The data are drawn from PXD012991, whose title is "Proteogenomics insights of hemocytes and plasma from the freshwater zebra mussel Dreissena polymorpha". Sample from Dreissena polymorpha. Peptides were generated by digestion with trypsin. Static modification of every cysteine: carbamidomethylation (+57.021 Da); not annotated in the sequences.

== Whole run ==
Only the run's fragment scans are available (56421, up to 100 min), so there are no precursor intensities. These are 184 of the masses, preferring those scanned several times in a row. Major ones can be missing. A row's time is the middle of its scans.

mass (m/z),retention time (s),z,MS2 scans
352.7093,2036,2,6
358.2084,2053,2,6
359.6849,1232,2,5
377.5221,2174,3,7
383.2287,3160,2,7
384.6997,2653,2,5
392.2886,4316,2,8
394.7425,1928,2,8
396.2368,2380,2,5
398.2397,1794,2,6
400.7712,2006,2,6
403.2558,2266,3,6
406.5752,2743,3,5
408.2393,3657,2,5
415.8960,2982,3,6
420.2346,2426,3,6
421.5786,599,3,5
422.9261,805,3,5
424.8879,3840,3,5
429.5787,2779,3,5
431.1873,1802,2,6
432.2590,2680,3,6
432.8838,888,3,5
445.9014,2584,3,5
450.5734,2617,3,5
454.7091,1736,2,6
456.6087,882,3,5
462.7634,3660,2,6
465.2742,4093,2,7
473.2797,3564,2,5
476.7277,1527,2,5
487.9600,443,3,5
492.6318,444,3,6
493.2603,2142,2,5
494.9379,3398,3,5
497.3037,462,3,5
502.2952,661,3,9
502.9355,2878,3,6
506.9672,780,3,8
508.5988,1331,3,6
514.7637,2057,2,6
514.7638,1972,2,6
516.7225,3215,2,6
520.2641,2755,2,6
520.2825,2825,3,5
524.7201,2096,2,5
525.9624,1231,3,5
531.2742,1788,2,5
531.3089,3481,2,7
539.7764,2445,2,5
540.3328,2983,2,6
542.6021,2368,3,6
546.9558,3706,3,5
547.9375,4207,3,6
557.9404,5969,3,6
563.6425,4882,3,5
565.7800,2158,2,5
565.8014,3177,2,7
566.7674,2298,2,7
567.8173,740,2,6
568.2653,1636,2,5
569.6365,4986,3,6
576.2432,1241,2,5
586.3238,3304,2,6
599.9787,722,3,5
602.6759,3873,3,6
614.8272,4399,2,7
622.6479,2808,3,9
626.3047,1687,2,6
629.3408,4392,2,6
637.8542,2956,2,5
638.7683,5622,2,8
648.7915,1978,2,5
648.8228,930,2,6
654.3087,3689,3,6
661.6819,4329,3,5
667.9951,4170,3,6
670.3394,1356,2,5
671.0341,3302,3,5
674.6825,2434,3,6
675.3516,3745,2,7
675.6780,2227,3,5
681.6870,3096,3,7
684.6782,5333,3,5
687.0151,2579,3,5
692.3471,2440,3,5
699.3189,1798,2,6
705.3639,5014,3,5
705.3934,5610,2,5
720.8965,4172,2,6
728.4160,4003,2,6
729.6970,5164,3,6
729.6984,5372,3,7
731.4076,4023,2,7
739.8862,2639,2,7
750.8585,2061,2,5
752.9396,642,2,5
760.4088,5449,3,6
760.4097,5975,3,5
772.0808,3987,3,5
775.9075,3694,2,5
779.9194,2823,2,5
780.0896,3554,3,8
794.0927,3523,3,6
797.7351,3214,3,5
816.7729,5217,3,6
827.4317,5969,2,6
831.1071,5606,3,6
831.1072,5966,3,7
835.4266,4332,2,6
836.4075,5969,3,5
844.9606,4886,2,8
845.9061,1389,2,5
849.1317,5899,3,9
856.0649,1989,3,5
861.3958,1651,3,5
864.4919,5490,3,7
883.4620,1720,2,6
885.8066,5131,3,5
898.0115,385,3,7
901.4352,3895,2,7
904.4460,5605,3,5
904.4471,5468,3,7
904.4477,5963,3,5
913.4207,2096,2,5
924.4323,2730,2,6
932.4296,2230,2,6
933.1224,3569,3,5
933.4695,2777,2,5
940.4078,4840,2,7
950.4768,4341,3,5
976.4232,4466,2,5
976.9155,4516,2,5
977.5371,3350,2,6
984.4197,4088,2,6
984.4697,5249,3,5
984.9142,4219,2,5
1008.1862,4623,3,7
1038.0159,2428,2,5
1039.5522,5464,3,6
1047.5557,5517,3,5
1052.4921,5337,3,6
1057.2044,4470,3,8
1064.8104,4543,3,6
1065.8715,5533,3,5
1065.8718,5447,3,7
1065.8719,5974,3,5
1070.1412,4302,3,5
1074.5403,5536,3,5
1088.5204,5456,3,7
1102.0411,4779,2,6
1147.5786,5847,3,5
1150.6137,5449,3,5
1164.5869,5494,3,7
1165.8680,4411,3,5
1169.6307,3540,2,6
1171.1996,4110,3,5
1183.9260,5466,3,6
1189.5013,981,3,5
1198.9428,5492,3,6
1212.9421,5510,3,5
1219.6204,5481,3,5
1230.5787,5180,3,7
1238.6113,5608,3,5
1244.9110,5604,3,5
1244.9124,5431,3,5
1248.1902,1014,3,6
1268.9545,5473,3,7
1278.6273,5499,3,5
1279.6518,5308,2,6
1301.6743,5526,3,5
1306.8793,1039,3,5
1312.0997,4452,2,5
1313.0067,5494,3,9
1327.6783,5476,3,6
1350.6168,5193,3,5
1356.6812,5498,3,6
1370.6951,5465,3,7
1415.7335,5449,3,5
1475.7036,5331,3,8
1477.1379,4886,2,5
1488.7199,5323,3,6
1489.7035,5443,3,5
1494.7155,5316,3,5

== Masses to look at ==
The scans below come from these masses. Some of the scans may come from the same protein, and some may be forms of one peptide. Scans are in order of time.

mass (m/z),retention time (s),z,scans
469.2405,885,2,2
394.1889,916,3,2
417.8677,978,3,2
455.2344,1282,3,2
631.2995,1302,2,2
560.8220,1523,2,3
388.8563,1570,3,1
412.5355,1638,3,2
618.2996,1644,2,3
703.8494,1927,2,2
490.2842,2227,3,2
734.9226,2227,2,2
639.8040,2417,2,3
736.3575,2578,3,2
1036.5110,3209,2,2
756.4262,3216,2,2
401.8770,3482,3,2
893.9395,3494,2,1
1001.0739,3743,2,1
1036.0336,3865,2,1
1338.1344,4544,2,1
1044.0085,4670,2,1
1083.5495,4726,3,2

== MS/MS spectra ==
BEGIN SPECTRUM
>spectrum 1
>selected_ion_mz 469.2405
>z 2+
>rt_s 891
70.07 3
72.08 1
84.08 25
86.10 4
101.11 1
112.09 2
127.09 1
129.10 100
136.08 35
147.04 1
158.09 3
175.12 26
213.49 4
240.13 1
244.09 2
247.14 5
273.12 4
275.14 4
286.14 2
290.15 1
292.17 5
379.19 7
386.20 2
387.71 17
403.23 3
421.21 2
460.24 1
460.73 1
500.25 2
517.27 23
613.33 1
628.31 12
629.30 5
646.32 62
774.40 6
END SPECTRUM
Shortlist:
1. YKENLDR (prob. 99%)
Source protein: Myosin motor domain-containing protein (DPMN_026642, A0A9D4RDQ0)
Peak assignments:
* 84.08 = immonium K-17
* 86.10 = immonium L/I
* 101.11 = immonium K
* 112.09 = immonium R-17
* 136.08 = immonium Y
* 158.09 = y_1-17
* 175.12 = y_1
* 244.09 = int EN
* 273.12 = y_2-17
* 275.14 = b_2-17
* 290.15 = y_2
* 292.17 = b_2
* 379.19 = y_6-17^2
* 386.20 = y_3-17
* 387.71 = y_6^2
* 403.23 = y_3
* 421.21 = b_3
* 460.24 = parent-18^2
* 460.73 = parent-17^2
* 500.25 = y_4-17
* 517.27 = y_4
* 628.31 = y_5-18
* 646.32 = y_5
* 774.40 = y_6

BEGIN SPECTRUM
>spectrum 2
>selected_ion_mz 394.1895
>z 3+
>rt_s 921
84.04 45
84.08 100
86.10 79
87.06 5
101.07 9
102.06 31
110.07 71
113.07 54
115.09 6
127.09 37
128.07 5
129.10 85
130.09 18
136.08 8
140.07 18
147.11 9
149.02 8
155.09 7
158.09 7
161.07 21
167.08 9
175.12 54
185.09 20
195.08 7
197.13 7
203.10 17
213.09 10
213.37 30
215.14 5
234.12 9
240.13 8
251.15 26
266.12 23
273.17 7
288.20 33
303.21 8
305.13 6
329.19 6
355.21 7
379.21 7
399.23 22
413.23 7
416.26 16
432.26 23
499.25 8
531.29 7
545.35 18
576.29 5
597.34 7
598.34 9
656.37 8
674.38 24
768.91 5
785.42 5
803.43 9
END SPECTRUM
Shortlist:
1. TEM[Oxidation]EELERK (prob. 99%)
Source protein: Myosin motor domain-containing protein (DPMN_026642, A0A9D4RDQ0)
Peak assignments:
* 84.04 = immonium E-18
* 84.08 = immonium K-17
* 86.10 = immonium L/I
* 102.06 = immonium E
* 129.10 = y_1-18
* 130.09 = y_1-17
* 147.11 = y_1
* 203.10 = a_2
* 213.09 = b_2-18
* 273.17 = y_4^2
* 303.21 = y_2
* 399.23 = int LER
* 432.26 = y_3
* 656.37 = y_5-18
* 674.38 = y_5
* 785.42 = y_6-18
* 803.43 = y_6

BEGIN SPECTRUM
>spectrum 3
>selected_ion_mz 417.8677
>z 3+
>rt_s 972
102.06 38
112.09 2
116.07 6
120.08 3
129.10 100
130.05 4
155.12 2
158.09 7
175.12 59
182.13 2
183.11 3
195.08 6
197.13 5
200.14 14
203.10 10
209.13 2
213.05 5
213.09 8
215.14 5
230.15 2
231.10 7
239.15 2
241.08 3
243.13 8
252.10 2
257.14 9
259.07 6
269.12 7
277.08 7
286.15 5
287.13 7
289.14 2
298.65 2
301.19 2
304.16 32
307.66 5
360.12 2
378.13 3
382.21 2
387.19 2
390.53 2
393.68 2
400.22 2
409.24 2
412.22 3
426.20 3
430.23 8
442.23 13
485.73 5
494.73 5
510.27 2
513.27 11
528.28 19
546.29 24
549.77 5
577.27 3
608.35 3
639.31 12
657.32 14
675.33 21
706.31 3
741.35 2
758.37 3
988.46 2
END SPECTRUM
Shortlist:
1. AKTEM[Oxidation]EELER (prob. 98%)
Source protein: Myosin motor domain-containing protein (DPMN_026642, A0A9D4RDQ0)
Peak assignments:
* 102.06 = immonium E
* 112.09 = immonium R-17
* 158.09 = y_1-17
* 175.12 = y_1
* 182.13 = b_2-18
* 183.11 = b_2-17
* 200.14 = b_2
* 203.10 = int TE-28
* 209.13 = y_3^2
* 213.09 = int TE-18
* 215.14 = int EL-28
* 230.15 = int KT
* 231.10 = int TE
* 243.13 = int EL
* 259.07 = int EM[Oxidation]-18
* 277.08 = int EM[Oxidation]
* 286.15 = y_2-18
* 287.13 = y_2-17
* 289.14 = b_5^2
* 301.19 = b_3
* 304.16 = y_2
* 360.12 = int TEM[Oxidation]-18
* 378.13 = int TEM[Oxidation]
* 400.22 = y_3-17
* 412.22 = b_4-18
* 430.23 = b_4
* 513.27 = b_5-64
* 528.28 = y_4-18
* 546.29 = y_4
* 577.27 = b_5
* 657.32 = y_5-18
* 675.33 = y_5
* 706.31 = b_6
* 758.37 = y_6-64
* 988.46 = y_8-64

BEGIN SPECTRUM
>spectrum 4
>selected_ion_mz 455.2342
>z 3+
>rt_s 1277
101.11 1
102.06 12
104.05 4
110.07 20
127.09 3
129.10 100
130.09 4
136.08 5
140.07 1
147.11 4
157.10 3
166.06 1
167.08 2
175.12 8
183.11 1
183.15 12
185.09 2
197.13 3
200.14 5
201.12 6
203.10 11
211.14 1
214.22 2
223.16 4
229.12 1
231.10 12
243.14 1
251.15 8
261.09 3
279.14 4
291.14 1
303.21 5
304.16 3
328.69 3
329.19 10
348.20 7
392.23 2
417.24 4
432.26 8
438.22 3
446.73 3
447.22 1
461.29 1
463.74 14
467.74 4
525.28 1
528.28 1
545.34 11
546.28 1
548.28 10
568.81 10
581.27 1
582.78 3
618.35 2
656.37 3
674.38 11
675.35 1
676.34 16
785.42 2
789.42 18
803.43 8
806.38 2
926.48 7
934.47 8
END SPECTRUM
Against scan 2, this peptide measures about 183.13 Da heavier. Recurring here: that scan's y_1, y_2, y_3, y_5 and y_6.
Shortlist:
1. AKTEMEELERK (prob. 99%)
Source protein: Myosin motor domain-containing protein (DPMN_026642, A0A9D4RDQ0)
Peak assignments:
* 101.11 = immonium K
* 102.06 = immonium E
* 104.05 = immonium M
* 129.10 = y_1-18
* 130.09 = y_1-17
* 147.11 = y_1
* 183.11 = b_2-17
* 200.14 = b_2
* 303.21 = y_2
* 328.69 = y_5-18^2
* 432.26 = y_3
* 467.74 = y_7^2
* 545.34 = y_4
* 582.78 = y_9^2
* 656.37 = y_5-18
* 674.38 = y_5
* 785.42 = y_6-18
* 803.43 = y_6
* 934.47 = y_7

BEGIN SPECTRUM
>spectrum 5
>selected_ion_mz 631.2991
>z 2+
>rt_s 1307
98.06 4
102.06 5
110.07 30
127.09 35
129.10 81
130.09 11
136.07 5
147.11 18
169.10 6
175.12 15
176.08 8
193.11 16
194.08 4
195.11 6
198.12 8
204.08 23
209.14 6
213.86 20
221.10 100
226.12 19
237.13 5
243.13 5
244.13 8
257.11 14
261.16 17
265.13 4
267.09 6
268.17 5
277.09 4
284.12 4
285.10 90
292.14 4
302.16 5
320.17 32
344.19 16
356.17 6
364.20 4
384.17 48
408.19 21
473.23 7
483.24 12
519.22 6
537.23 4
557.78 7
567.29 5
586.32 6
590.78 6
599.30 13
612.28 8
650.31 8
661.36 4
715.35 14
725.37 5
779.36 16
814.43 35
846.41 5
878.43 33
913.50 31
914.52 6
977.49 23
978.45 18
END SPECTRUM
Shortlist:
1. M[Oxidation]HVVEIEM[Oxidation]NK (prob. 99%)
Source protein: Myosin motor domain-containing protein (DPMN_026642, A0A9D4RDQ0)
Peak assignments:
* 102.06 = immonium E
* 110.07 = immonium H
* 129.10 = y_1-18
* 130.09 = y_1-17
* 147.11 = y_1
* 221.10 = b_2-64
* 244.13 = y_2-17
* 257.11 = a_2
* 261.16 = y_2
* 267.09 = b_2-18
* 285.10 = b_2
* 320.17 = b_3-64
* 344.19 = y_3-64
* 356.17 = a_3
* 384.17 = b_3
* 408.19 = y_3
* 473.23 = y_4-64
* 483.24 = b_4
* 519.22 = y_4-18
* 537.23 = y_4
* 557.78 = y_9^2
* 586.32 = y_5-64
* 599.30 = parent-64^2
* 612.28 = b_5
* 650.31 = y_5
* 661.36 = b_6-64
* 725.37 = b_6
* 779.36 = y_6
* 814.43 = y_7-64
* 878.43 = y_7
* 913.50 = y_8-64
* 977.49 = y_8

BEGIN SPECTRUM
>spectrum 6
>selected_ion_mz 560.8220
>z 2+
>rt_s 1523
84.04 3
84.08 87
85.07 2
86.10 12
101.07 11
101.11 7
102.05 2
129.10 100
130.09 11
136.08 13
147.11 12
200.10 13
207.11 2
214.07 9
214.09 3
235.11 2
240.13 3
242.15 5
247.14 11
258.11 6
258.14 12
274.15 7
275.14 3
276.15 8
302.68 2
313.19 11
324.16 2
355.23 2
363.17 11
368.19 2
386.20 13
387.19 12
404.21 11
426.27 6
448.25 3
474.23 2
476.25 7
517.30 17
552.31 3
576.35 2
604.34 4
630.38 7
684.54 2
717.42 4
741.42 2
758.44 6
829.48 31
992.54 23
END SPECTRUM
Shortlist:
1. KYAQIIQEK (prob. 99%)
Source protein: Myosin motor domain-containing protein (DPMN_026642, A0A9D4RDQ0)
Peak assignments:
* 84.04 = immonium E-18
* 84.08 = immonium K-17
* 86.10 = immonium L/I
* 101.07 = immonium Q
* 101.11 = a_1
* 102.05 = immonium E
* 129.10 = y_1-18
* 130.09 = y_1-17
* 136.08 = immonium Y
* 147.11 = y_1
* 200.10 = int AQ
* 207.11 = int YA-28
* 235.11 = int YA
* 242.15 = int QI
* 258.11 = int QE
* 258.14 = y_2-18
* 274.15 = b_2-18
* 275.14 = b_2-17
* 276.15 = y_2
* 302.68 = b_5^2
* 313.19 = int AQI
* 355.23 = int QII
* 363.17 = int YAQ
* 386.20 = y_3-18
* 387.19 = y_3-17
* 404.21 = y_3
* 426.27 = int AQII
* 474.23 = b_4-17
* 476.25 = int YAQI
* 517.30 = y_4
* 552.31 = parent-17^2
* 576.35 = a_5
* 604.34 = b_5
* 630.38 = y_5
* 717.42 = b_6
* 741.42 = y_6-17
* 758.44 = y_6
* 829.48 = y_7
* 992.54 = y_8

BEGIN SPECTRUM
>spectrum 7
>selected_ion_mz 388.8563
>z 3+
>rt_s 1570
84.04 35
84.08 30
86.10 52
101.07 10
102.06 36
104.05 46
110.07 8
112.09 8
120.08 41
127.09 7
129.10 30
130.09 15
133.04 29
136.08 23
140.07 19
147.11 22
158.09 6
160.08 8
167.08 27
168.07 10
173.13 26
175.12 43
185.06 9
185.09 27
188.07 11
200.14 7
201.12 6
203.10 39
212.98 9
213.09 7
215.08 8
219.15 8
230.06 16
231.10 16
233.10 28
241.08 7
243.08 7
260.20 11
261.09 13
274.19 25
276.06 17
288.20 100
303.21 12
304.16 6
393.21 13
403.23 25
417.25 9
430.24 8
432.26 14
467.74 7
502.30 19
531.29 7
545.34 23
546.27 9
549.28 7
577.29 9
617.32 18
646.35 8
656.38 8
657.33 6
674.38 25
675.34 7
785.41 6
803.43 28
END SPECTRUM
Compared with scan 2, the neutral mass is about 16.00 Da lighter. The peaks in common include scan 2's y_1, y_2, y_3, y_5 and y_6.
Shortlist:
1. TEMEELERK (prob. 99%)
Source protein: Myosin motor domain-containing protein (DPMN_026642, A0A9D4RDQ0)
Peak assignments:
* 84.04 = immonium E-18
* 84.08 = immonium K-17
* 86.10 = immonium L/I
* 102.06 = immonium E
* 104.05 = immonium M
* 112.09 = immonium R-17
* 129.10 = y_1-18
* 130.09 = y_1-17
* 147.11 = y_1
* 203.10 = a_2
* 213.09 = b_2-18
* 231.10 = b_2
* 303.21 = y_2
* 393.21 = y_6-18^2
* 432.26 = y_3
* 467.74 = y_7^2
* 545.34 = y_4
* 656.38 = y_5-18
* 674.38 = y_5
* 785.41 = y_6-18
* 803.43 = y_6

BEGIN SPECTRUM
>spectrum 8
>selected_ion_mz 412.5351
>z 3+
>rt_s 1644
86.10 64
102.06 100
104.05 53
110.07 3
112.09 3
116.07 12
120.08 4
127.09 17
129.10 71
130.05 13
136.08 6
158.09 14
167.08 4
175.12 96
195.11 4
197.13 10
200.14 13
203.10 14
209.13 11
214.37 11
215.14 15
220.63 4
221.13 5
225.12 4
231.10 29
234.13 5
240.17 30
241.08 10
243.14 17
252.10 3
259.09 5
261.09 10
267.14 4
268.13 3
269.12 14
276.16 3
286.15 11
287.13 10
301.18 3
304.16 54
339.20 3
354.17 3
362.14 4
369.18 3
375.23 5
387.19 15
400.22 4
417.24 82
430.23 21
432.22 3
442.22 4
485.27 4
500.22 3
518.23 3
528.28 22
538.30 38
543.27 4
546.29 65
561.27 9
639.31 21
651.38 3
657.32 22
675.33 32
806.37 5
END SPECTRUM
Against scan 3, this peptide measures about 16.00 Da lighter. Recurring here: scan 3's b_2, b_3, b_4, y_1, y_2, y_3^2, y_4 and y_5. Shifted by that mass: that scan's b_5 to 561.27.
Shortlist:
1. AKTEMEELER (prob. 99%)
Source protein: Myosin motor domain-containing protein (DPMN_026642, A0A9D4RDQ0)
Peak assignments:
* 86.10 = immonium L/I
* 102.06 = immonium E
* 104.05 = immonium M
* 112.09 = immonium R-17
* 158.09 = y_1-17
* 175.12 = y_1
* 200.14 = b_2
* 203.10 = int TE-28
* 209.13 = y_3^2
* 215.14 = int EL-28
* 225.12 = int EL-18
* 231.10 = int TE
* 241.08 = int EE-18
* 243.14 = int EL
* 259.09 = int EE
* 261.09 = int EM
* 286.15 = y_2-18
* 287.13 = y_2-17
* 301.18 = b_3
* 304.16 = y_2
* 362.14 = int TEM
* 400.22 = y_3-17
* 417.24 = y_3
* 430.23 = b_4
* 528.28 = y_4-18
* 546.29 = y_4
* 561.27 = b_5
* 657.32 = y_5-18
* 675.33 = y_5
* 806.37 = y_6

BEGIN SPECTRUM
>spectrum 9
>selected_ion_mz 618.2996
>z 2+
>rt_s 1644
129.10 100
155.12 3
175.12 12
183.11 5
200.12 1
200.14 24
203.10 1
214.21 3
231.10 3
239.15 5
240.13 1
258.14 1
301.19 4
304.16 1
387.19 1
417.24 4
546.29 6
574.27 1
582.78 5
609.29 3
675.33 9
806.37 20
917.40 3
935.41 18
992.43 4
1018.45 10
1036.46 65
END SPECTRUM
The same neutral mass as scan 8, in a different charge state and at about the same time. The peaks in common include that scan's b_2, b_3, y_1, y_2, y_3, y_4, y_5 and y_6.
Shortlist:
1. AKTEMEELER (prob. 99%)
Source protein: Myosin motor domain-containing protein (DPMN_026642, A0A9D4RDQ0)
Peak assignments:
* 175.12 = y_1
* 183.11 = b_2-17
* 200.14 = b_2
* 203.10 = int TE-28
* 231.10 = int TE
* 301.19 = b_3
* 304.16 = y_2
* 417.24 = y_3
* 546.29 = y_4
* 574.27 = y_9-17^2
* 582.78 = y_9^2
* 609.29 = parent-18^2
* 675.33 = y_5
* 806.37 = y_6
* 917.40 = y_7-18
* 935.41 = y_7
* 1018.45 = y_8-18
* 1036.46 = y_8

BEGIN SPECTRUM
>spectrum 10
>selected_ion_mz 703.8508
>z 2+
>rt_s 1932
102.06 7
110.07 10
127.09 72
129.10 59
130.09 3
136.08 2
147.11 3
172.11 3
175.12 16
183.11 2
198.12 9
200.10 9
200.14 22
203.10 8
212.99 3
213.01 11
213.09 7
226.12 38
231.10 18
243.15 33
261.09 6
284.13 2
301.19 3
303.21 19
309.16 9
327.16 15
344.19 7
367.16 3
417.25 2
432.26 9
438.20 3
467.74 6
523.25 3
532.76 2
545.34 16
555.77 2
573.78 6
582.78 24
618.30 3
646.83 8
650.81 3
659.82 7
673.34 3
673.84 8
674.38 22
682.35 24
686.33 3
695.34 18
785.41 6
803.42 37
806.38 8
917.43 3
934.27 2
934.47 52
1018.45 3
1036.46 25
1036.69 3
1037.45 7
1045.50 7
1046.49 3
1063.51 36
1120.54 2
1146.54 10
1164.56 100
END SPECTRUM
Compared with scan 4, the neutral mass is about 43.01 Da heavier. Shared peaks include scan 4's y_2, y_3, y_4, y_5, y_6, y_7, y_7^2 and y_9^2. Moved by the same mass: that scan's b_2 to 243.15.
Shortlist:
1. AK[Carbamyl]TEMEELERK (prob. 55%)
2. [Carbamyl]-AKTEMEELERK (prob. 30%)
Source protein: Myosin motor domain-containing protein (DPMN_026642, A0A9D4RDQ0)
Peak assignments (best match):
* 102.06 = immonium E
* 129.10 = y_1-18
* 130.09 = y_1-17
* 147.11 = y_1
* 203.10 = int TE-28
* 213.09 = int TE-18
* 226.12 = b_2-17
* 231.10 = int TE
* 243.15 = b_2
* 261.09 = int EM
* 303.21 = y_2
* 327.16 = b_3-17
* 344.19 = b_3
* 367.16 = b_6^2
* 432.26 = y_3
* 467.74 = y_7^2
* 523.25 = y_8-18^2
* 545.34 = y_4
* 573.78 = y_9-18^2
* 582.78 = y_9^2
* 659.82 = y_10-17^2
* 674.38 = y_5
* 695.34 = parent-17^2
* 785.41 = y_6-18
* 803.42 = y_6
* 934.47 = y_7
* 1045.50 = y_8-18
* 1046.49 = y_8-17
* 1063.51 = y_8
* 1146.54 = y_9-18
* 1164.56 = y_9

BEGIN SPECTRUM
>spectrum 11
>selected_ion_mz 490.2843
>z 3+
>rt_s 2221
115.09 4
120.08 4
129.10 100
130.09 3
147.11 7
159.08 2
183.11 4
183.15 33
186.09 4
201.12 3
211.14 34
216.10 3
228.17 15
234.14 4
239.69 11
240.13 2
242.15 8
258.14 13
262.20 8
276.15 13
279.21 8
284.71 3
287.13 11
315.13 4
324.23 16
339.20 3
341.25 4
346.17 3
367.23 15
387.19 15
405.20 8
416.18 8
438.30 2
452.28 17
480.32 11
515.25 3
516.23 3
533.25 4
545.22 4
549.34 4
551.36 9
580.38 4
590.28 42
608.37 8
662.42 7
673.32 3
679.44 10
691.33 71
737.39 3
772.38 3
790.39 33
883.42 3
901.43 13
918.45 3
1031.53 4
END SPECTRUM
Shortlist:
1. VKPLLQVTGQEEK (prob. 99%)
Source protein: Myosin motor domain-containing protein (DPMN_026642, A0A9D4RDQ0)
Peak assignments:
* 129.10 = y_1-18
* 130.09 = y_1-17
* 147.11 = y_1
* 159.08 = int TG
* 183.11 = int VT-18
* 186.09 = int GQ
* 201.12 = int VT
* 211.14 = b_2-17
* 228.17 = b_2
* 242.15 = int LQ
* 258.14 = y_2-18
* 276.15 = y_2
* 287.13 = y_5-17^2
* 315.13 = int GQE
* 324.23 = int PLL
* 346.17 = y_6^2
* 387.19 = y_3-18
* 405.20 = y_3
* 416.18 = int TGQE
* 438.30 = b_4
* 452.28 = int PLLQ
* 515.25 = y_4-18
* 516.23 = y_4-17
* 533.25 = y_4
* 590.28 = y_5
* 662.42 = b_6-17
* 673.32 = y_6-18
* 679.44 = b_6
* 691.33 = y_6
* 772.38 = y_7-18
* 790.39 = y_7
* 901.43 = y_8-17
* 918.45 = y_8
* 1031.53 = y_9

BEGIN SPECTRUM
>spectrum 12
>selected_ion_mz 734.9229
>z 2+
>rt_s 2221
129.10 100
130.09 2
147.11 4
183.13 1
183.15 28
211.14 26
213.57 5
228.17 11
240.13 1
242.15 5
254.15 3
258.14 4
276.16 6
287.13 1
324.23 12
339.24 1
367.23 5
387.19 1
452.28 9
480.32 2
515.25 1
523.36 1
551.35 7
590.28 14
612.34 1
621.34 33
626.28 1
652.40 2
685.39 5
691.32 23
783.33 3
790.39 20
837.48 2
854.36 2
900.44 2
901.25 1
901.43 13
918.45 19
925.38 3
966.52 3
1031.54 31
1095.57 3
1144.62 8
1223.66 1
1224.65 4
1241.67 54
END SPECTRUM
Same neutral mass as scan 11, at another charge and at about the same time. Recurring here: scan 11's b_2, y_1, y_2, y_5, y_6, y_7, y_8 and y_9.
Shortlist:
1. VKPLLQVTGQEEK (prob. 99%)
Source protein: Myosin motor domain-containing protein (DPMN_026642, A0A9D4RDQ0)
Peak assignments:
* 129.10 = y_1-18
* 130.09 = y_1-17
* 147.11 = y_1
* 211.14 = b_2-17
* 228.17 = b_2
* 242.15 = int LQ
* 258.14 = y_2-18
* 276.16 = y_2
* 287.13 = int TGQ
* 324.23 = int PLL
* 339.24 = int KPL
* 387.19 = y_3-18
* 515.25 = y_4-18
* 551.35 = int PLLQV
* 590.28 = y_5
* 612.34 = y_11-18^2
* 621.34 = y_11^2
* 652.40 = int PLLQVT
* 685.39 = y_12^2
* 691.32 = y_6
* 790.39 = y_7
* 900.44 = y_8-18
* 901.43 = y_8-17
* 918.45 = y_8
* 1031.54 = y_9
* 1144.62 = y_10
* 1223.66 = y_11-18
* 1224.65 = y_11-17
* 1241.67 = y_11

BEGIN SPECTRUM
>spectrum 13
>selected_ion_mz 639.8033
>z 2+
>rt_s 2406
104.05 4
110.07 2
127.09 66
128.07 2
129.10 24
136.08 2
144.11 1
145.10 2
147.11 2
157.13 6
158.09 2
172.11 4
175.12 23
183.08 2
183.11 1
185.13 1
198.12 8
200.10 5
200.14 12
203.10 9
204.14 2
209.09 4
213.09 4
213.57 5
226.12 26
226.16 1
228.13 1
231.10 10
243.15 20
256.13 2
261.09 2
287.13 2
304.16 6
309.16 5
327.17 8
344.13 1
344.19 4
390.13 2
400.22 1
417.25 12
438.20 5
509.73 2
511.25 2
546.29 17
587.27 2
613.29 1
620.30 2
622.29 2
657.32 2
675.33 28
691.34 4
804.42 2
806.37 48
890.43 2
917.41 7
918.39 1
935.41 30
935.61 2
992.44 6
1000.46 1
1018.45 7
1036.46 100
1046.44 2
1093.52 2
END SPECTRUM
Relative to scan 9, the neutral mass is about 43.01 Da heavier. The peaks in common include scan 9's y_1, y_2, y_3, y_4, y_5, y_6, y_7 and y_8. Moved by the same mass: that scan's b_2 to 243.15, b_3 to 344.19.
Shortlist:
1. AK[Carbamyl]TEMEELER (prob. 85%)
Source protein: Myosin motor domain-containing protein (DPMN_026642, A0A9D4RDQ0)
Peak assignments:
* 104.05 = immonium M
* 158.09 = y_1-17
* 175.12 = y_1
* 203.10 = int TE-28
* 213.09 = int TE-18
* 226.12 = b_2-17
* 231.10 = int TE
* 243.15 = b_2
* 261.09 = int EM
* 287.13 = y_2-17
* 304.16 = y_2
* 327.17 = b_3-17
* 344.19 = b_3
* 390.13 = int EME
* 400.22 = y_3-17
* 417.25 = y_3
* 509.73 = y_8-18^2
* 546.29 = y_4
* 657.32 = y_5-18
* 675.33 = y_5
* 806.37 = y_6
* 917.41 = y_7-18
* 918.39 = y_7-17
* 935.41 = y_7
* 1018.45 = y_8-18
* 1036.46 = y_8

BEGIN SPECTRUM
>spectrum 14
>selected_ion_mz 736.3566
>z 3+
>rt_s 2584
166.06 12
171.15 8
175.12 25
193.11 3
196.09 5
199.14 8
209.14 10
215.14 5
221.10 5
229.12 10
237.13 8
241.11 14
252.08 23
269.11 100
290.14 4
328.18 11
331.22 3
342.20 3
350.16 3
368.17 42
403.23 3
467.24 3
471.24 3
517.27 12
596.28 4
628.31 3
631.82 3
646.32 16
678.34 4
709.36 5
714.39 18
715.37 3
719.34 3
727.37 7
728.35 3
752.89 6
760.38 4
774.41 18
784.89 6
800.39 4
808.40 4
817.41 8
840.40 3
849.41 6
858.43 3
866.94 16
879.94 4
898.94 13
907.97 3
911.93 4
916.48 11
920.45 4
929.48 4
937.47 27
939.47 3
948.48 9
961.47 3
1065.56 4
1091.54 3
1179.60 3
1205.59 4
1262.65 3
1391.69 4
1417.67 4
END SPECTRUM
Shortlist: no confident match

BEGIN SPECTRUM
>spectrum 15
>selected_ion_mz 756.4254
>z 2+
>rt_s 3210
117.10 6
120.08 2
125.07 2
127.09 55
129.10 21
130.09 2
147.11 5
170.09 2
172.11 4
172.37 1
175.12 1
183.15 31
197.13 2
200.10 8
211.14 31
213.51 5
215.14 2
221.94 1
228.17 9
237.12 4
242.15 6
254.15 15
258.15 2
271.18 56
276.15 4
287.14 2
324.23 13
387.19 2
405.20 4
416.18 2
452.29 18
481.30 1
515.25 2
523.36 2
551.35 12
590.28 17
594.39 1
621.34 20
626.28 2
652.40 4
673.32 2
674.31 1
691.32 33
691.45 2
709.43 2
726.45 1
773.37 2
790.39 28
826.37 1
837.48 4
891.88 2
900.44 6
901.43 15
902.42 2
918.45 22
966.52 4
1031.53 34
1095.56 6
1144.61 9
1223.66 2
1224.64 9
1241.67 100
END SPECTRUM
Against scan 12, the neutral mass is about 43.00 Da heavier. Recurring here: scan 12's y_5, y_6, y_7, y_8, y_9, y_10, y_11 and y_11^2. Moved by the same mass: that scan's b_2 to 271.18.
Shortlist:
1. VK[Carbamyl]PLLQVTGQEEK (prob. 90%)
Source protein: Myosin motor domain-containing protein (DPMN_026642, A0A9D4RDQ0)
Peak assignments:
* 129.10 = y_1-18
* 130.09 = y_1-17
* 147.11 = y_1
* 183.15 = int PL-28
* 211.14 = int PL
* 242.15 = int LQ
* 254.15 = b_2-17
* 258.15 = y_2-18
* 271.18 = b_2
* 276.15 = y_2
* 287.14 = int TGQ
* 324.23 = int PLL
* 387.19 = y_3-18
* 405.20 = y_3
* 416.18 = int TGQE
* 452.29 = int PLLQ
* 515.25 = y_4-18
* 551.35 = int PLLQV
* 590.28 = y_5
* 594.39 = b_5
* 621.34 = y_11^2
* 652.40 = int PLLQVT
* 673.32 = y_6-18
* 691.32 = y_6
* 773.37 = y_7-17
* 790.39 = y_7
* 900.44 = y_8-18
* 901.43 = y_8-17
* 918.45 = y_8
* 1031.53 = y_9
* 1144.61 = y_10
* 1223.66 = y_11-18
* 1224.64 = y_11-17
* 1241.67 = y_11

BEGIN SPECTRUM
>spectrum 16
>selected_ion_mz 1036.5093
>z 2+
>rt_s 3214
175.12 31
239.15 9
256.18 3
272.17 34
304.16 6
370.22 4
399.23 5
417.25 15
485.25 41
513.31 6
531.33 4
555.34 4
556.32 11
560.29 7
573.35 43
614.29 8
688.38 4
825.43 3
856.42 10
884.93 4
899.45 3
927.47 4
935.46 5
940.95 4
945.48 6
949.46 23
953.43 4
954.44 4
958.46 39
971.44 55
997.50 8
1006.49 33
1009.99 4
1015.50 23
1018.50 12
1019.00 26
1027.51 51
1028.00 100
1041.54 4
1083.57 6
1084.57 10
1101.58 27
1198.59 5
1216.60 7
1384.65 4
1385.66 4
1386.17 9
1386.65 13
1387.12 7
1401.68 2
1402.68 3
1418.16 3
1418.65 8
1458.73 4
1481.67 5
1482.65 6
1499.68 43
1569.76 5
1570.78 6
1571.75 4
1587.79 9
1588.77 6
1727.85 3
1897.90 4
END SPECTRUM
Shortlist:
1. VRNDELEDYLHDIRER (prob. 99%)
Source protein: Myosin motor domain-containing protein (DPMN_026642, A0A9D4RDQ0)
Peak assignments:
* 175.12 = y_1
* 239.15 = b_2-17
* 256.18 = b_2
* 304.16 = y_2
* 370.22 = b_3
* 399.23 = int IRE
* 485.25 = b_4
* 555.34 = y_4-18
* 556.32 = y_4-17
* 573.35 = y_4
* 614.29 = b_5
* 688.38 = y_5
* 825.43 = y_6
* 856.42 = b_7
* 884.93 = b_14^2
* 940.95 = b_15-17^2
* 949.46 = b_15^2
* 953.43 = b_8-18
* 954.44 = b_8-18 isotope
* 971.44 = b_8
* 1027.51 = parent-18^2
* 1028.00 = parent-17^2
* 1083.57 = y_8-18
* 1101.58 = y_8
* 1198.59 = y_9-18
* 1216.60 = y_9
* 1384.65 = b_11
* 1385.66 = b_11 isotope
* 1458.73 = y_11
* 1481.67 = b_12-18
* 1482.65 = b_12-17
* 1499.68 = b_12
* 1569.76 = y_12-18
* 1587.79 = y_12
* 1897.90 = b_15

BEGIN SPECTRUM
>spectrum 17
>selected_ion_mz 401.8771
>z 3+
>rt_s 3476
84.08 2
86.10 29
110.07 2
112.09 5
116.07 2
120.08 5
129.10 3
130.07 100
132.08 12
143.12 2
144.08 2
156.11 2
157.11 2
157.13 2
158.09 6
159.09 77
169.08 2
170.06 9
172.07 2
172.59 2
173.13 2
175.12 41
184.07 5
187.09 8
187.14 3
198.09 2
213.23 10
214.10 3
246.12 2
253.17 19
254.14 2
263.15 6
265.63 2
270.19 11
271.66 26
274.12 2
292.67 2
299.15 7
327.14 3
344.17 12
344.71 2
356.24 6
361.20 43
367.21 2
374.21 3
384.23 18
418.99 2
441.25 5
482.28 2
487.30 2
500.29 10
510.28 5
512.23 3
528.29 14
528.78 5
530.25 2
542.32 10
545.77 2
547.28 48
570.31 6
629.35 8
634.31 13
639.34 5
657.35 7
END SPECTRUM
Shortlist:
1. LRNWSWWR (prob. 99%)
Source protein: Myosin motor domain-containing protein (DPMN_026642, A0A9D4RDQ0)
Peak assignments:
* 86.10 = immonium L/I
* 112.09 = immonium R-17
* 157.11 = y_1-18
* 158.09 = y_1-17
* 159.09 = immonium W
* 172.59 = y_2-17^2
* 175.12 = y_1
* 246.12 = int WS-28
* 253.17 = b_2-17
* 265.63 = y_3-17^2
* 270.19 = b_2
* 274.12 = int WS
* 344.17 = y_2-17
* 356.24 = a_3
* 361.20 = y_2
* 367.21 = b_3-17
* 384.23 = b_3
* 530.25 = y_3-17
* 542.32 = a_4
* 545.77 = y_7^2
* 547.28 = y_3
* 570.31 = b_4
* 629.35 = a_5
* 634.31 = y_4
* 639.34 = b_5-18
* 657.35 = b_5

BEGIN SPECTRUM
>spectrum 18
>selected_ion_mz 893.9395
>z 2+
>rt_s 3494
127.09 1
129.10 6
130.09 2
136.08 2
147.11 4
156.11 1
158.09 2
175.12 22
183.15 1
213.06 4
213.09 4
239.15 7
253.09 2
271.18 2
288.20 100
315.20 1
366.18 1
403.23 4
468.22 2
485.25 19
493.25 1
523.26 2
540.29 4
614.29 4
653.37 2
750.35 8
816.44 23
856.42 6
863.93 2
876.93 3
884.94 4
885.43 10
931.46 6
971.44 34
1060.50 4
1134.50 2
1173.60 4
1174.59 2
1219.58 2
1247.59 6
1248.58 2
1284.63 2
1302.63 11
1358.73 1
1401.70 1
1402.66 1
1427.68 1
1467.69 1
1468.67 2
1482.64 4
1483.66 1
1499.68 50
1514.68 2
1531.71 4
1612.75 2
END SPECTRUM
Against scan 16, this peptide measures about 285.14 Da lighter. Recurring here: scan 16's b_4, b_5, b_7, b_8, b_12 and y_1. Shifted by that mass: scan 16's b_15 to 1612.75 (b_13 here), y_4 to 288.20 (y_2 here), y_5 to 403.23 (y_3 here), y_6 to 540.29 (y_4 here), y_8 to 816.44 (y_6 here).
Shortlist:
1. VRNDELEDYLHDIR (prob. 99%)
Source protein: Myosin motor domain-containing protein (DPMN_026642, A0A9D4RDQ0)
Peak assignments:
* 136.08 = immonium Y
* 158.09 = y_1-17
* 175.12 = y_1
* 239.15 = b_2-17
* 253.09 = int HD
* 271.18 = y_2-17
* 288.20 = y_2
* 366.18 = int LHD
* 403.23 = y_3
* 468.22 = b_4-17
* 485.25 = b_4
* 523.26 = y_4-17
* 540.29 = y_4
* 614.29 = b_5
* 653.37 = y_5
* 750.35 = b_12^2
* 816.44 = y_6
* 856.42 = b_7
* 884.94 = parent-18^2
* 885.43 = parent-17^2
* 931.46 = y_7
* 971.44 = b_8
* 1060.50 = y_8
* 1134.50 = b_9
* 1247.59 = b_10
* 1284.63 = y_10-18
* 1302.63 = y_10
* 1482.64 = b_12-17
* 1499.68 = b_12
* 1514.68 = y_12-17
* 1531.71 = y_12
* 1612.75 = b_13

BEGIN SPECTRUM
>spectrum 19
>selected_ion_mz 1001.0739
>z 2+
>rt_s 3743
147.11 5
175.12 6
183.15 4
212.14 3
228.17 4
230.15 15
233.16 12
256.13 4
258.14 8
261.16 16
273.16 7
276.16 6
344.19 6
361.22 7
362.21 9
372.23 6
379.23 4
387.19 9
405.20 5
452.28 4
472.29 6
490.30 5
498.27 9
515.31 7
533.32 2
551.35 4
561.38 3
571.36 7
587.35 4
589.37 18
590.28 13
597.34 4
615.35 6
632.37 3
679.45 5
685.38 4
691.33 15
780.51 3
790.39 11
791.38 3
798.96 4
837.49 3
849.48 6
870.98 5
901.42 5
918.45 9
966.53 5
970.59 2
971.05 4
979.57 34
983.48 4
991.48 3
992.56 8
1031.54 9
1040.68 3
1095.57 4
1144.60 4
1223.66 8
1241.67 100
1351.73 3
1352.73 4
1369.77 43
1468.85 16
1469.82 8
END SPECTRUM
Against scan 15, this peptide measures about 489.30 Da heavier. The peaks in common include that scan's y_2, y_3, y_5, y_6, y_7, y_8, y_9 and y_11.
Shortlist:
1. LFTK[Carbamyl]VKPLLQVTGQEEK (prob. 90%)
Source protein: Myosin motor domain-containing protein (DPMN_026642, A0A9D4RDQ0)
Peak assignments:
* 147.11 = y_1
* 228.17 = int VK
* 233.16 = a_2
* 258.14 = y_2-18
* 261.16 = b_2
* 273.16 = int TK[Carbamyl]
* 276.16 = y_2
* 344.19 = b_3-18
* 362.21 = b_3
* 372.23 = int TK[Carbamyl]V
* 387.19 = y_3-18
* 405.20 = y_3
* 452.28 = int PLLQ
* 515.31 = b_4-18
* 533.32 = b_4
* 551.35 = int PLLQV
* 590.28 = y_5
* 615.35 = b_5-17
* 632.37 = b_5
* 685.38 = y_12^2
* 691.33 = y_6
* 790.39 = y_7
* 798.96 = b_14^2
* 870.98 = y_15^2
* 901.42 = y_8-17
* 918.45 = y_8
* 970.59 = b_8
* 992.56 = parent-17^2
* 1031.54 = y_9
* 1223.66 = y_11-18
* 1241.67 = y_11
* 1351.73 = y_12-18
* 1352.73 = y_12-17
* 1369.77 = y_12
* 1468.85 = y_13

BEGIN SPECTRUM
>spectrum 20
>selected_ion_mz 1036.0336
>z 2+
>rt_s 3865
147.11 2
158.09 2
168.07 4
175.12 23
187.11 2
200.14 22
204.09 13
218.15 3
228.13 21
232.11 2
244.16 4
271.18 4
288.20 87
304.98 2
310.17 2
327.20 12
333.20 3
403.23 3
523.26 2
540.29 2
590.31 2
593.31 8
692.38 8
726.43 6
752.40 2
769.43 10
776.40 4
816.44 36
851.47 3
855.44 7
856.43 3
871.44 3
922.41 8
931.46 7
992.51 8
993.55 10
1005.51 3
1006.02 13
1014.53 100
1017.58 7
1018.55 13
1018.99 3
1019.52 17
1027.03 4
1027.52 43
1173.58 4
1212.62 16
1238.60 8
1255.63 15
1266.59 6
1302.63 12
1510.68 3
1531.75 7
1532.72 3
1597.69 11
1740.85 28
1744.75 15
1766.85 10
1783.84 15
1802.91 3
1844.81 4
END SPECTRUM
Against scan 18, this peptide measures about 284.19 Da heavier. The peaks in common include that scan's y_1, y_2, y_3, y_4, y_6, y_7 and y_10. Shifted by that mass: that scan's b_4 to 769.43 (b_6 here), b_8 to 1255.63 (b_10 here), b_10 to 1531.75 (b_12 here), b_12 to 1783.84 (b_14 here).
Shortlist:
1. LK[Carbamyl]VRNDELEDYLHDIR (prob. 60%)
2. [Carbamyl]-LKVRNDELEDYLHDIR (prob. 25%)
Source protein: Myosin motor domain-containing protein (DPMN_026642, A0A9D4RDQ0)
Peak assignments (best match):
* 158.09 = y_1-17
* 175.12 = y_1
* 271.18 = y_2-17
* 288.20 = y_2
* 403.23 = y_3
* 523.26 = y_4-17
* 540.29 = y_4
* 752.40 = b_6-17
* 769.43 = b_6
* 816.44 = y_6
* 931.46 = y_7
* 993.55 = b_8-18
* 1027.03 = parent-18^2
* 1027.52 = parent-17^2
* 1173.58 = y_9
* 1238.60 = b_10-17
* 1255.63 = b_10
* 1302.63 = y_10
* 1531.75 = b_12
* 1766.85 = b_14-17
* 1783.84 = b_14

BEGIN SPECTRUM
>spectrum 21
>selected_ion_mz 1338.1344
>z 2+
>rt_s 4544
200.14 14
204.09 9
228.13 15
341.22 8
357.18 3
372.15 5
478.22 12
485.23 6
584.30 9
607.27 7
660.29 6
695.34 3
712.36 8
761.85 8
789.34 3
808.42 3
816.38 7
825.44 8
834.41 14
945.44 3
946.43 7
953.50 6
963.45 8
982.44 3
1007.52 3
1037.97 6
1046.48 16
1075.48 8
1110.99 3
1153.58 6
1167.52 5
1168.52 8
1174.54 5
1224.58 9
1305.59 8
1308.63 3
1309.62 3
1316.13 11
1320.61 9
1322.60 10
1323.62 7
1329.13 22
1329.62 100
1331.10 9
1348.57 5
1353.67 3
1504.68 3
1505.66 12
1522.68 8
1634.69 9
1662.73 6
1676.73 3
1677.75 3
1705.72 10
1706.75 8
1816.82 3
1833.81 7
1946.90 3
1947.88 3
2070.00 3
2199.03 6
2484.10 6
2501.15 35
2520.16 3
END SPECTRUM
Shortlist:
1. NILNEQLQAEAEMVEEARETSDR (prob. 99%)
Source protein: Myosin motor domain-containing protein (DPMN_026642, A0A9D4RDQ0)
Peak assignments:
* 200.14 = a_2
* 228.13 = b_2
* 341.22 = b_3
* 357.18 = int LNE
* 372.15 = int NEQ
* 478.22 = y_4
* 485.23 = int LNEQ
* 584.30 = b_5
* 607.27 = y_5
* 695.34 = b_6-17
* 712.36 = b_6
* 761.85 = y_13^2
* 808.42 = b_7-17
* 816.38 = y_7-18
* 825.44 = b_7
* 834.41 = y_7
* 945.44 = y_8-18
* 946.43 = y_8-17
* 953.50 = b_8
* 963.45 = y_8
* 982.44 = y_17^2
* 1007.52 = b_9-17
* 1037.97 = y_18-17^2
* 1046.48 = y_18^2
* 1075.48 = y_9-17
* 1110.99 = y_19^2
* 1153.58 = b_10
* 1174.54 = y_10-17
* 1224.58 = y_21^2
* 1305.59 = y_11-17
* 1322.60 = y_11
* 1329.13 = parent-18^2
* 1329.62 = parent-17^2
* 1353.67 = b_12
* 1504.68 = y_13-18
* 1505.66 = y_13-17
* 1522.68 = y_13
* 1634.69 = y_14-17
* 1705.72 = y_15-17
* 1833.81 = y_16-17
* 2484.10 = b_22-17
* 2501.15 = b_22

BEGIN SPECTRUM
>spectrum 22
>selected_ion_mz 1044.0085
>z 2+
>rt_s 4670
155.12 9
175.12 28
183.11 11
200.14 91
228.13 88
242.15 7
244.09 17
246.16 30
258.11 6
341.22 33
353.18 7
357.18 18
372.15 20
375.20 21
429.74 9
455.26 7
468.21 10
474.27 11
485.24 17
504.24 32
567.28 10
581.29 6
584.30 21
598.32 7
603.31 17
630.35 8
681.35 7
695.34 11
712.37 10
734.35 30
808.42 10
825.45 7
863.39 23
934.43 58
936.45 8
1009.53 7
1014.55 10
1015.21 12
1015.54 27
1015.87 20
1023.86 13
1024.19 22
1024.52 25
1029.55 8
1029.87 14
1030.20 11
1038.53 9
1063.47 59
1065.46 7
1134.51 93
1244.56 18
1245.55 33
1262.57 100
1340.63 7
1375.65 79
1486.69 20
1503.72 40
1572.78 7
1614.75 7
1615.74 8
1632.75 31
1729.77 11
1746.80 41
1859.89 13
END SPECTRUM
Relative to scan 21, the neutral mass is about 588.25 Da lighter. Recurring here: that scan's b_2, b_3, b_5, b_6 and b_7. Moved by the same mass: scan 21's y_7 to 246.16 (y_2 here), y_8 to 375.20 (y_3 here), y_11 to 734.35 (y_6 here), y_13 to 934.43 (y_8 here).
Shortlist:
1. NILNEQLQAEAEMVEEAR (prob. 99%)
Source protein: Myosin motor domain-containing protein (DPMN_026642, A0A9D4RDQ0)
Peak assignments:
* 175.12 = y_1
* 200.14 = a_2
* 228.13 = b_2
* 242.15 = int QL
* 244.09 = int NE
* 246.16 = y_2
* 258.11 = int EQ
* 341.22 = b_3
* 357.18 = int LNE
* 372.15 = int NEQ
* 375.20 = y_3
* 455.26 = b_4
* 485.24 = int LNEQ
* 504.24 = y_4
* 567.28 = b_5-17
* 584.30 = b_5
* 603.31 = y_5
* 695.34 = b_6-17
* 712.37 = b_6
* 734.35 = y_6
* 808.42 = b_7-17
* 825.45 = b_7
* 863.39 = y_7
* 934.43 = y_8
* 1063.47 = y_9
* 1134.51 = y_10
* 1244.56 = y_11-18
* 1245.55 = y_11-17
* 1262.57 = y_11
* 1375.65 = y_12
* 1486.69 = y_13-17
* 1503.72 = y_13
* 1614.75 = y_14-18
* 1615.74 = y_14-17
* 1632.75 = y_14
* 1729.77 = y_15-17
* 1746.80 = y_15
* 1859.89 = y_16

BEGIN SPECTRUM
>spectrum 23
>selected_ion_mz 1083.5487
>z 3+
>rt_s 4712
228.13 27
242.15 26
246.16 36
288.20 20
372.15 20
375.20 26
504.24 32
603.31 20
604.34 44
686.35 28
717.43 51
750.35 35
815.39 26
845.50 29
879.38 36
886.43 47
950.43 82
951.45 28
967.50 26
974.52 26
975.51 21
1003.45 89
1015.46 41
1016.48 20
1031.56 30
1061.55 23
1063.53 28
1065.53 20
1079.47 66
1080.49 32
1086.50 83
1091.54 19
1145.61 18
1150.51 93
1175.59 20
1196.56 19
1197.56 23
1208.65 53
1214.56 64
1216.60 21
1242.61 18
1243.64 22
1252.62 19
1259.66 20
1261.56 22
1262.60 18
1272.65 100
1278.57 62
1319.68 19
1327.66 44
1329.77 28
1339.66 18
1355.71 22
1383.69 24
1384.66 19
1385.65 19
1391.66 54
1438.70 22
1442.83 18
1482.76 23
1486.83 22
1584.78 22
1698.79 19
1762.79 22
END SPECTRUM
Shortlist: none found

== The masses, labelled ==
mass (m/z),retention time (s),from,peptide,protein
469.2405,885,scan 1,YKENLDR,Myosin motor domain-containing protein (A0A9D4RDQ0)
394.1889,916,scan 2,TEM[Oxidation]EELERK,Myosin motor domain-containing protein (A0A9D4RDQ0)
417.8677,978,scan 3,AKTEM[Oxidation]EELER,Myosin motor domain-containing protein (A0A9D4RDQ0)
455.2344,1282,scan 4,AKTEMEELERK,Myosin motor domain-containing protein (A0A9D4RDQ0)
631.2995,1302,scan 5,M[Oxidation]HVVEIEM[Oxidation]NK,Myosin motor domain-containing protein (A0A9D4RDQ0)
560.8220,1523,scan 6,KYAQIIQEK,Myosin motor domain-containing protein (A0A9D4RDQ0)
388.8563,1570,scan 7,TEMEELERK,Myosin motor domain-containing protein (A0A9D4RDQ0)
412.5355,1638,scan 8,AKTEMEELER,Myosin motor domain-containing protein (A0A9D4RDQ0)
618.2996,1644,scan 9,AKTEMEELER,Myosin motor domain-containing protein (A0A9D4RDQ0)
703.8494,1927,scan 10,AK[Carbamyl]TEMEELERK (site uncertain),Myosin motor domain-containing protein (A0A9D4RDQ0)
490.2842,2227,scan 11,VKPLLQVTGQEEK,Myosin motor domain-containing protein (A0A9D4RDQ0)
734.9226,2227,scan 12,VKPLLQVTGQEEK,Myosin motor domain-containing protein (A0A9D4RDQ0)
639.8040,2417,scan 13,AK[Carbamyl]TEMEELER,Myosin motor domain-containing protein (A0A9D4RDQ0)
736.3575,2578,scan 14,no label,-
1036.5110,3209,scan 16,VRNDELEDYLHDIRER,Myosin motor domain-containing protein (A0A9D4RDQ0)
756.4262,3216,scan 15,VK[Carbamyl]PLLQVTGQEEK,Myosin motor domain-containing protein (A0A9D4RDQ0)
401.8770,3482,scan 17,LRNWSWWR,Myosin motor domain-containing protein (A0A9D4RDQ0)
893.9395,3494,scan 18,VRNDELEDYLHDIR,Myosin motor domain-containing protein (A0A9D4RDQ0)
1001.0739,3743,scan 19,LFTK[Carbamyl]VKPLLQVTGQEEK,Myosin motor domain-containing protein (A0A9D4RDQ0)
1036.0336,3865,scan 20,LK[Carbamyl]VRNDELEDYLHDIR (site uncertain),Myosin motor domain-containing protein (A0A9D4RDQ0)
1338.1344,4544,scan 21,NILNEQLQAEAEMVEEARETSDR,Myosin motor domain-containing protein (A0A9D4RDQ0)
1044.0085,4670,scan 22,NILNEQLQAEAEMVEEAR,Myosin motor domain-containing protein (A0A9D4RDQ0)
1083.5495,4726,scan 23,no label,-

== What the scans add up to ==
- Scans 1, 2, 3, 4, 5, 6, 7, 8, 9, 10, 11, 12, 13, 15, 16, 17, 18, 19, 20, 21 and 22: 14 peptides of Myosin motor domain-containing protein (DPMN_026642, A0A9D4RDQ0). These scans cover residues 722-823 of its 1856 residues.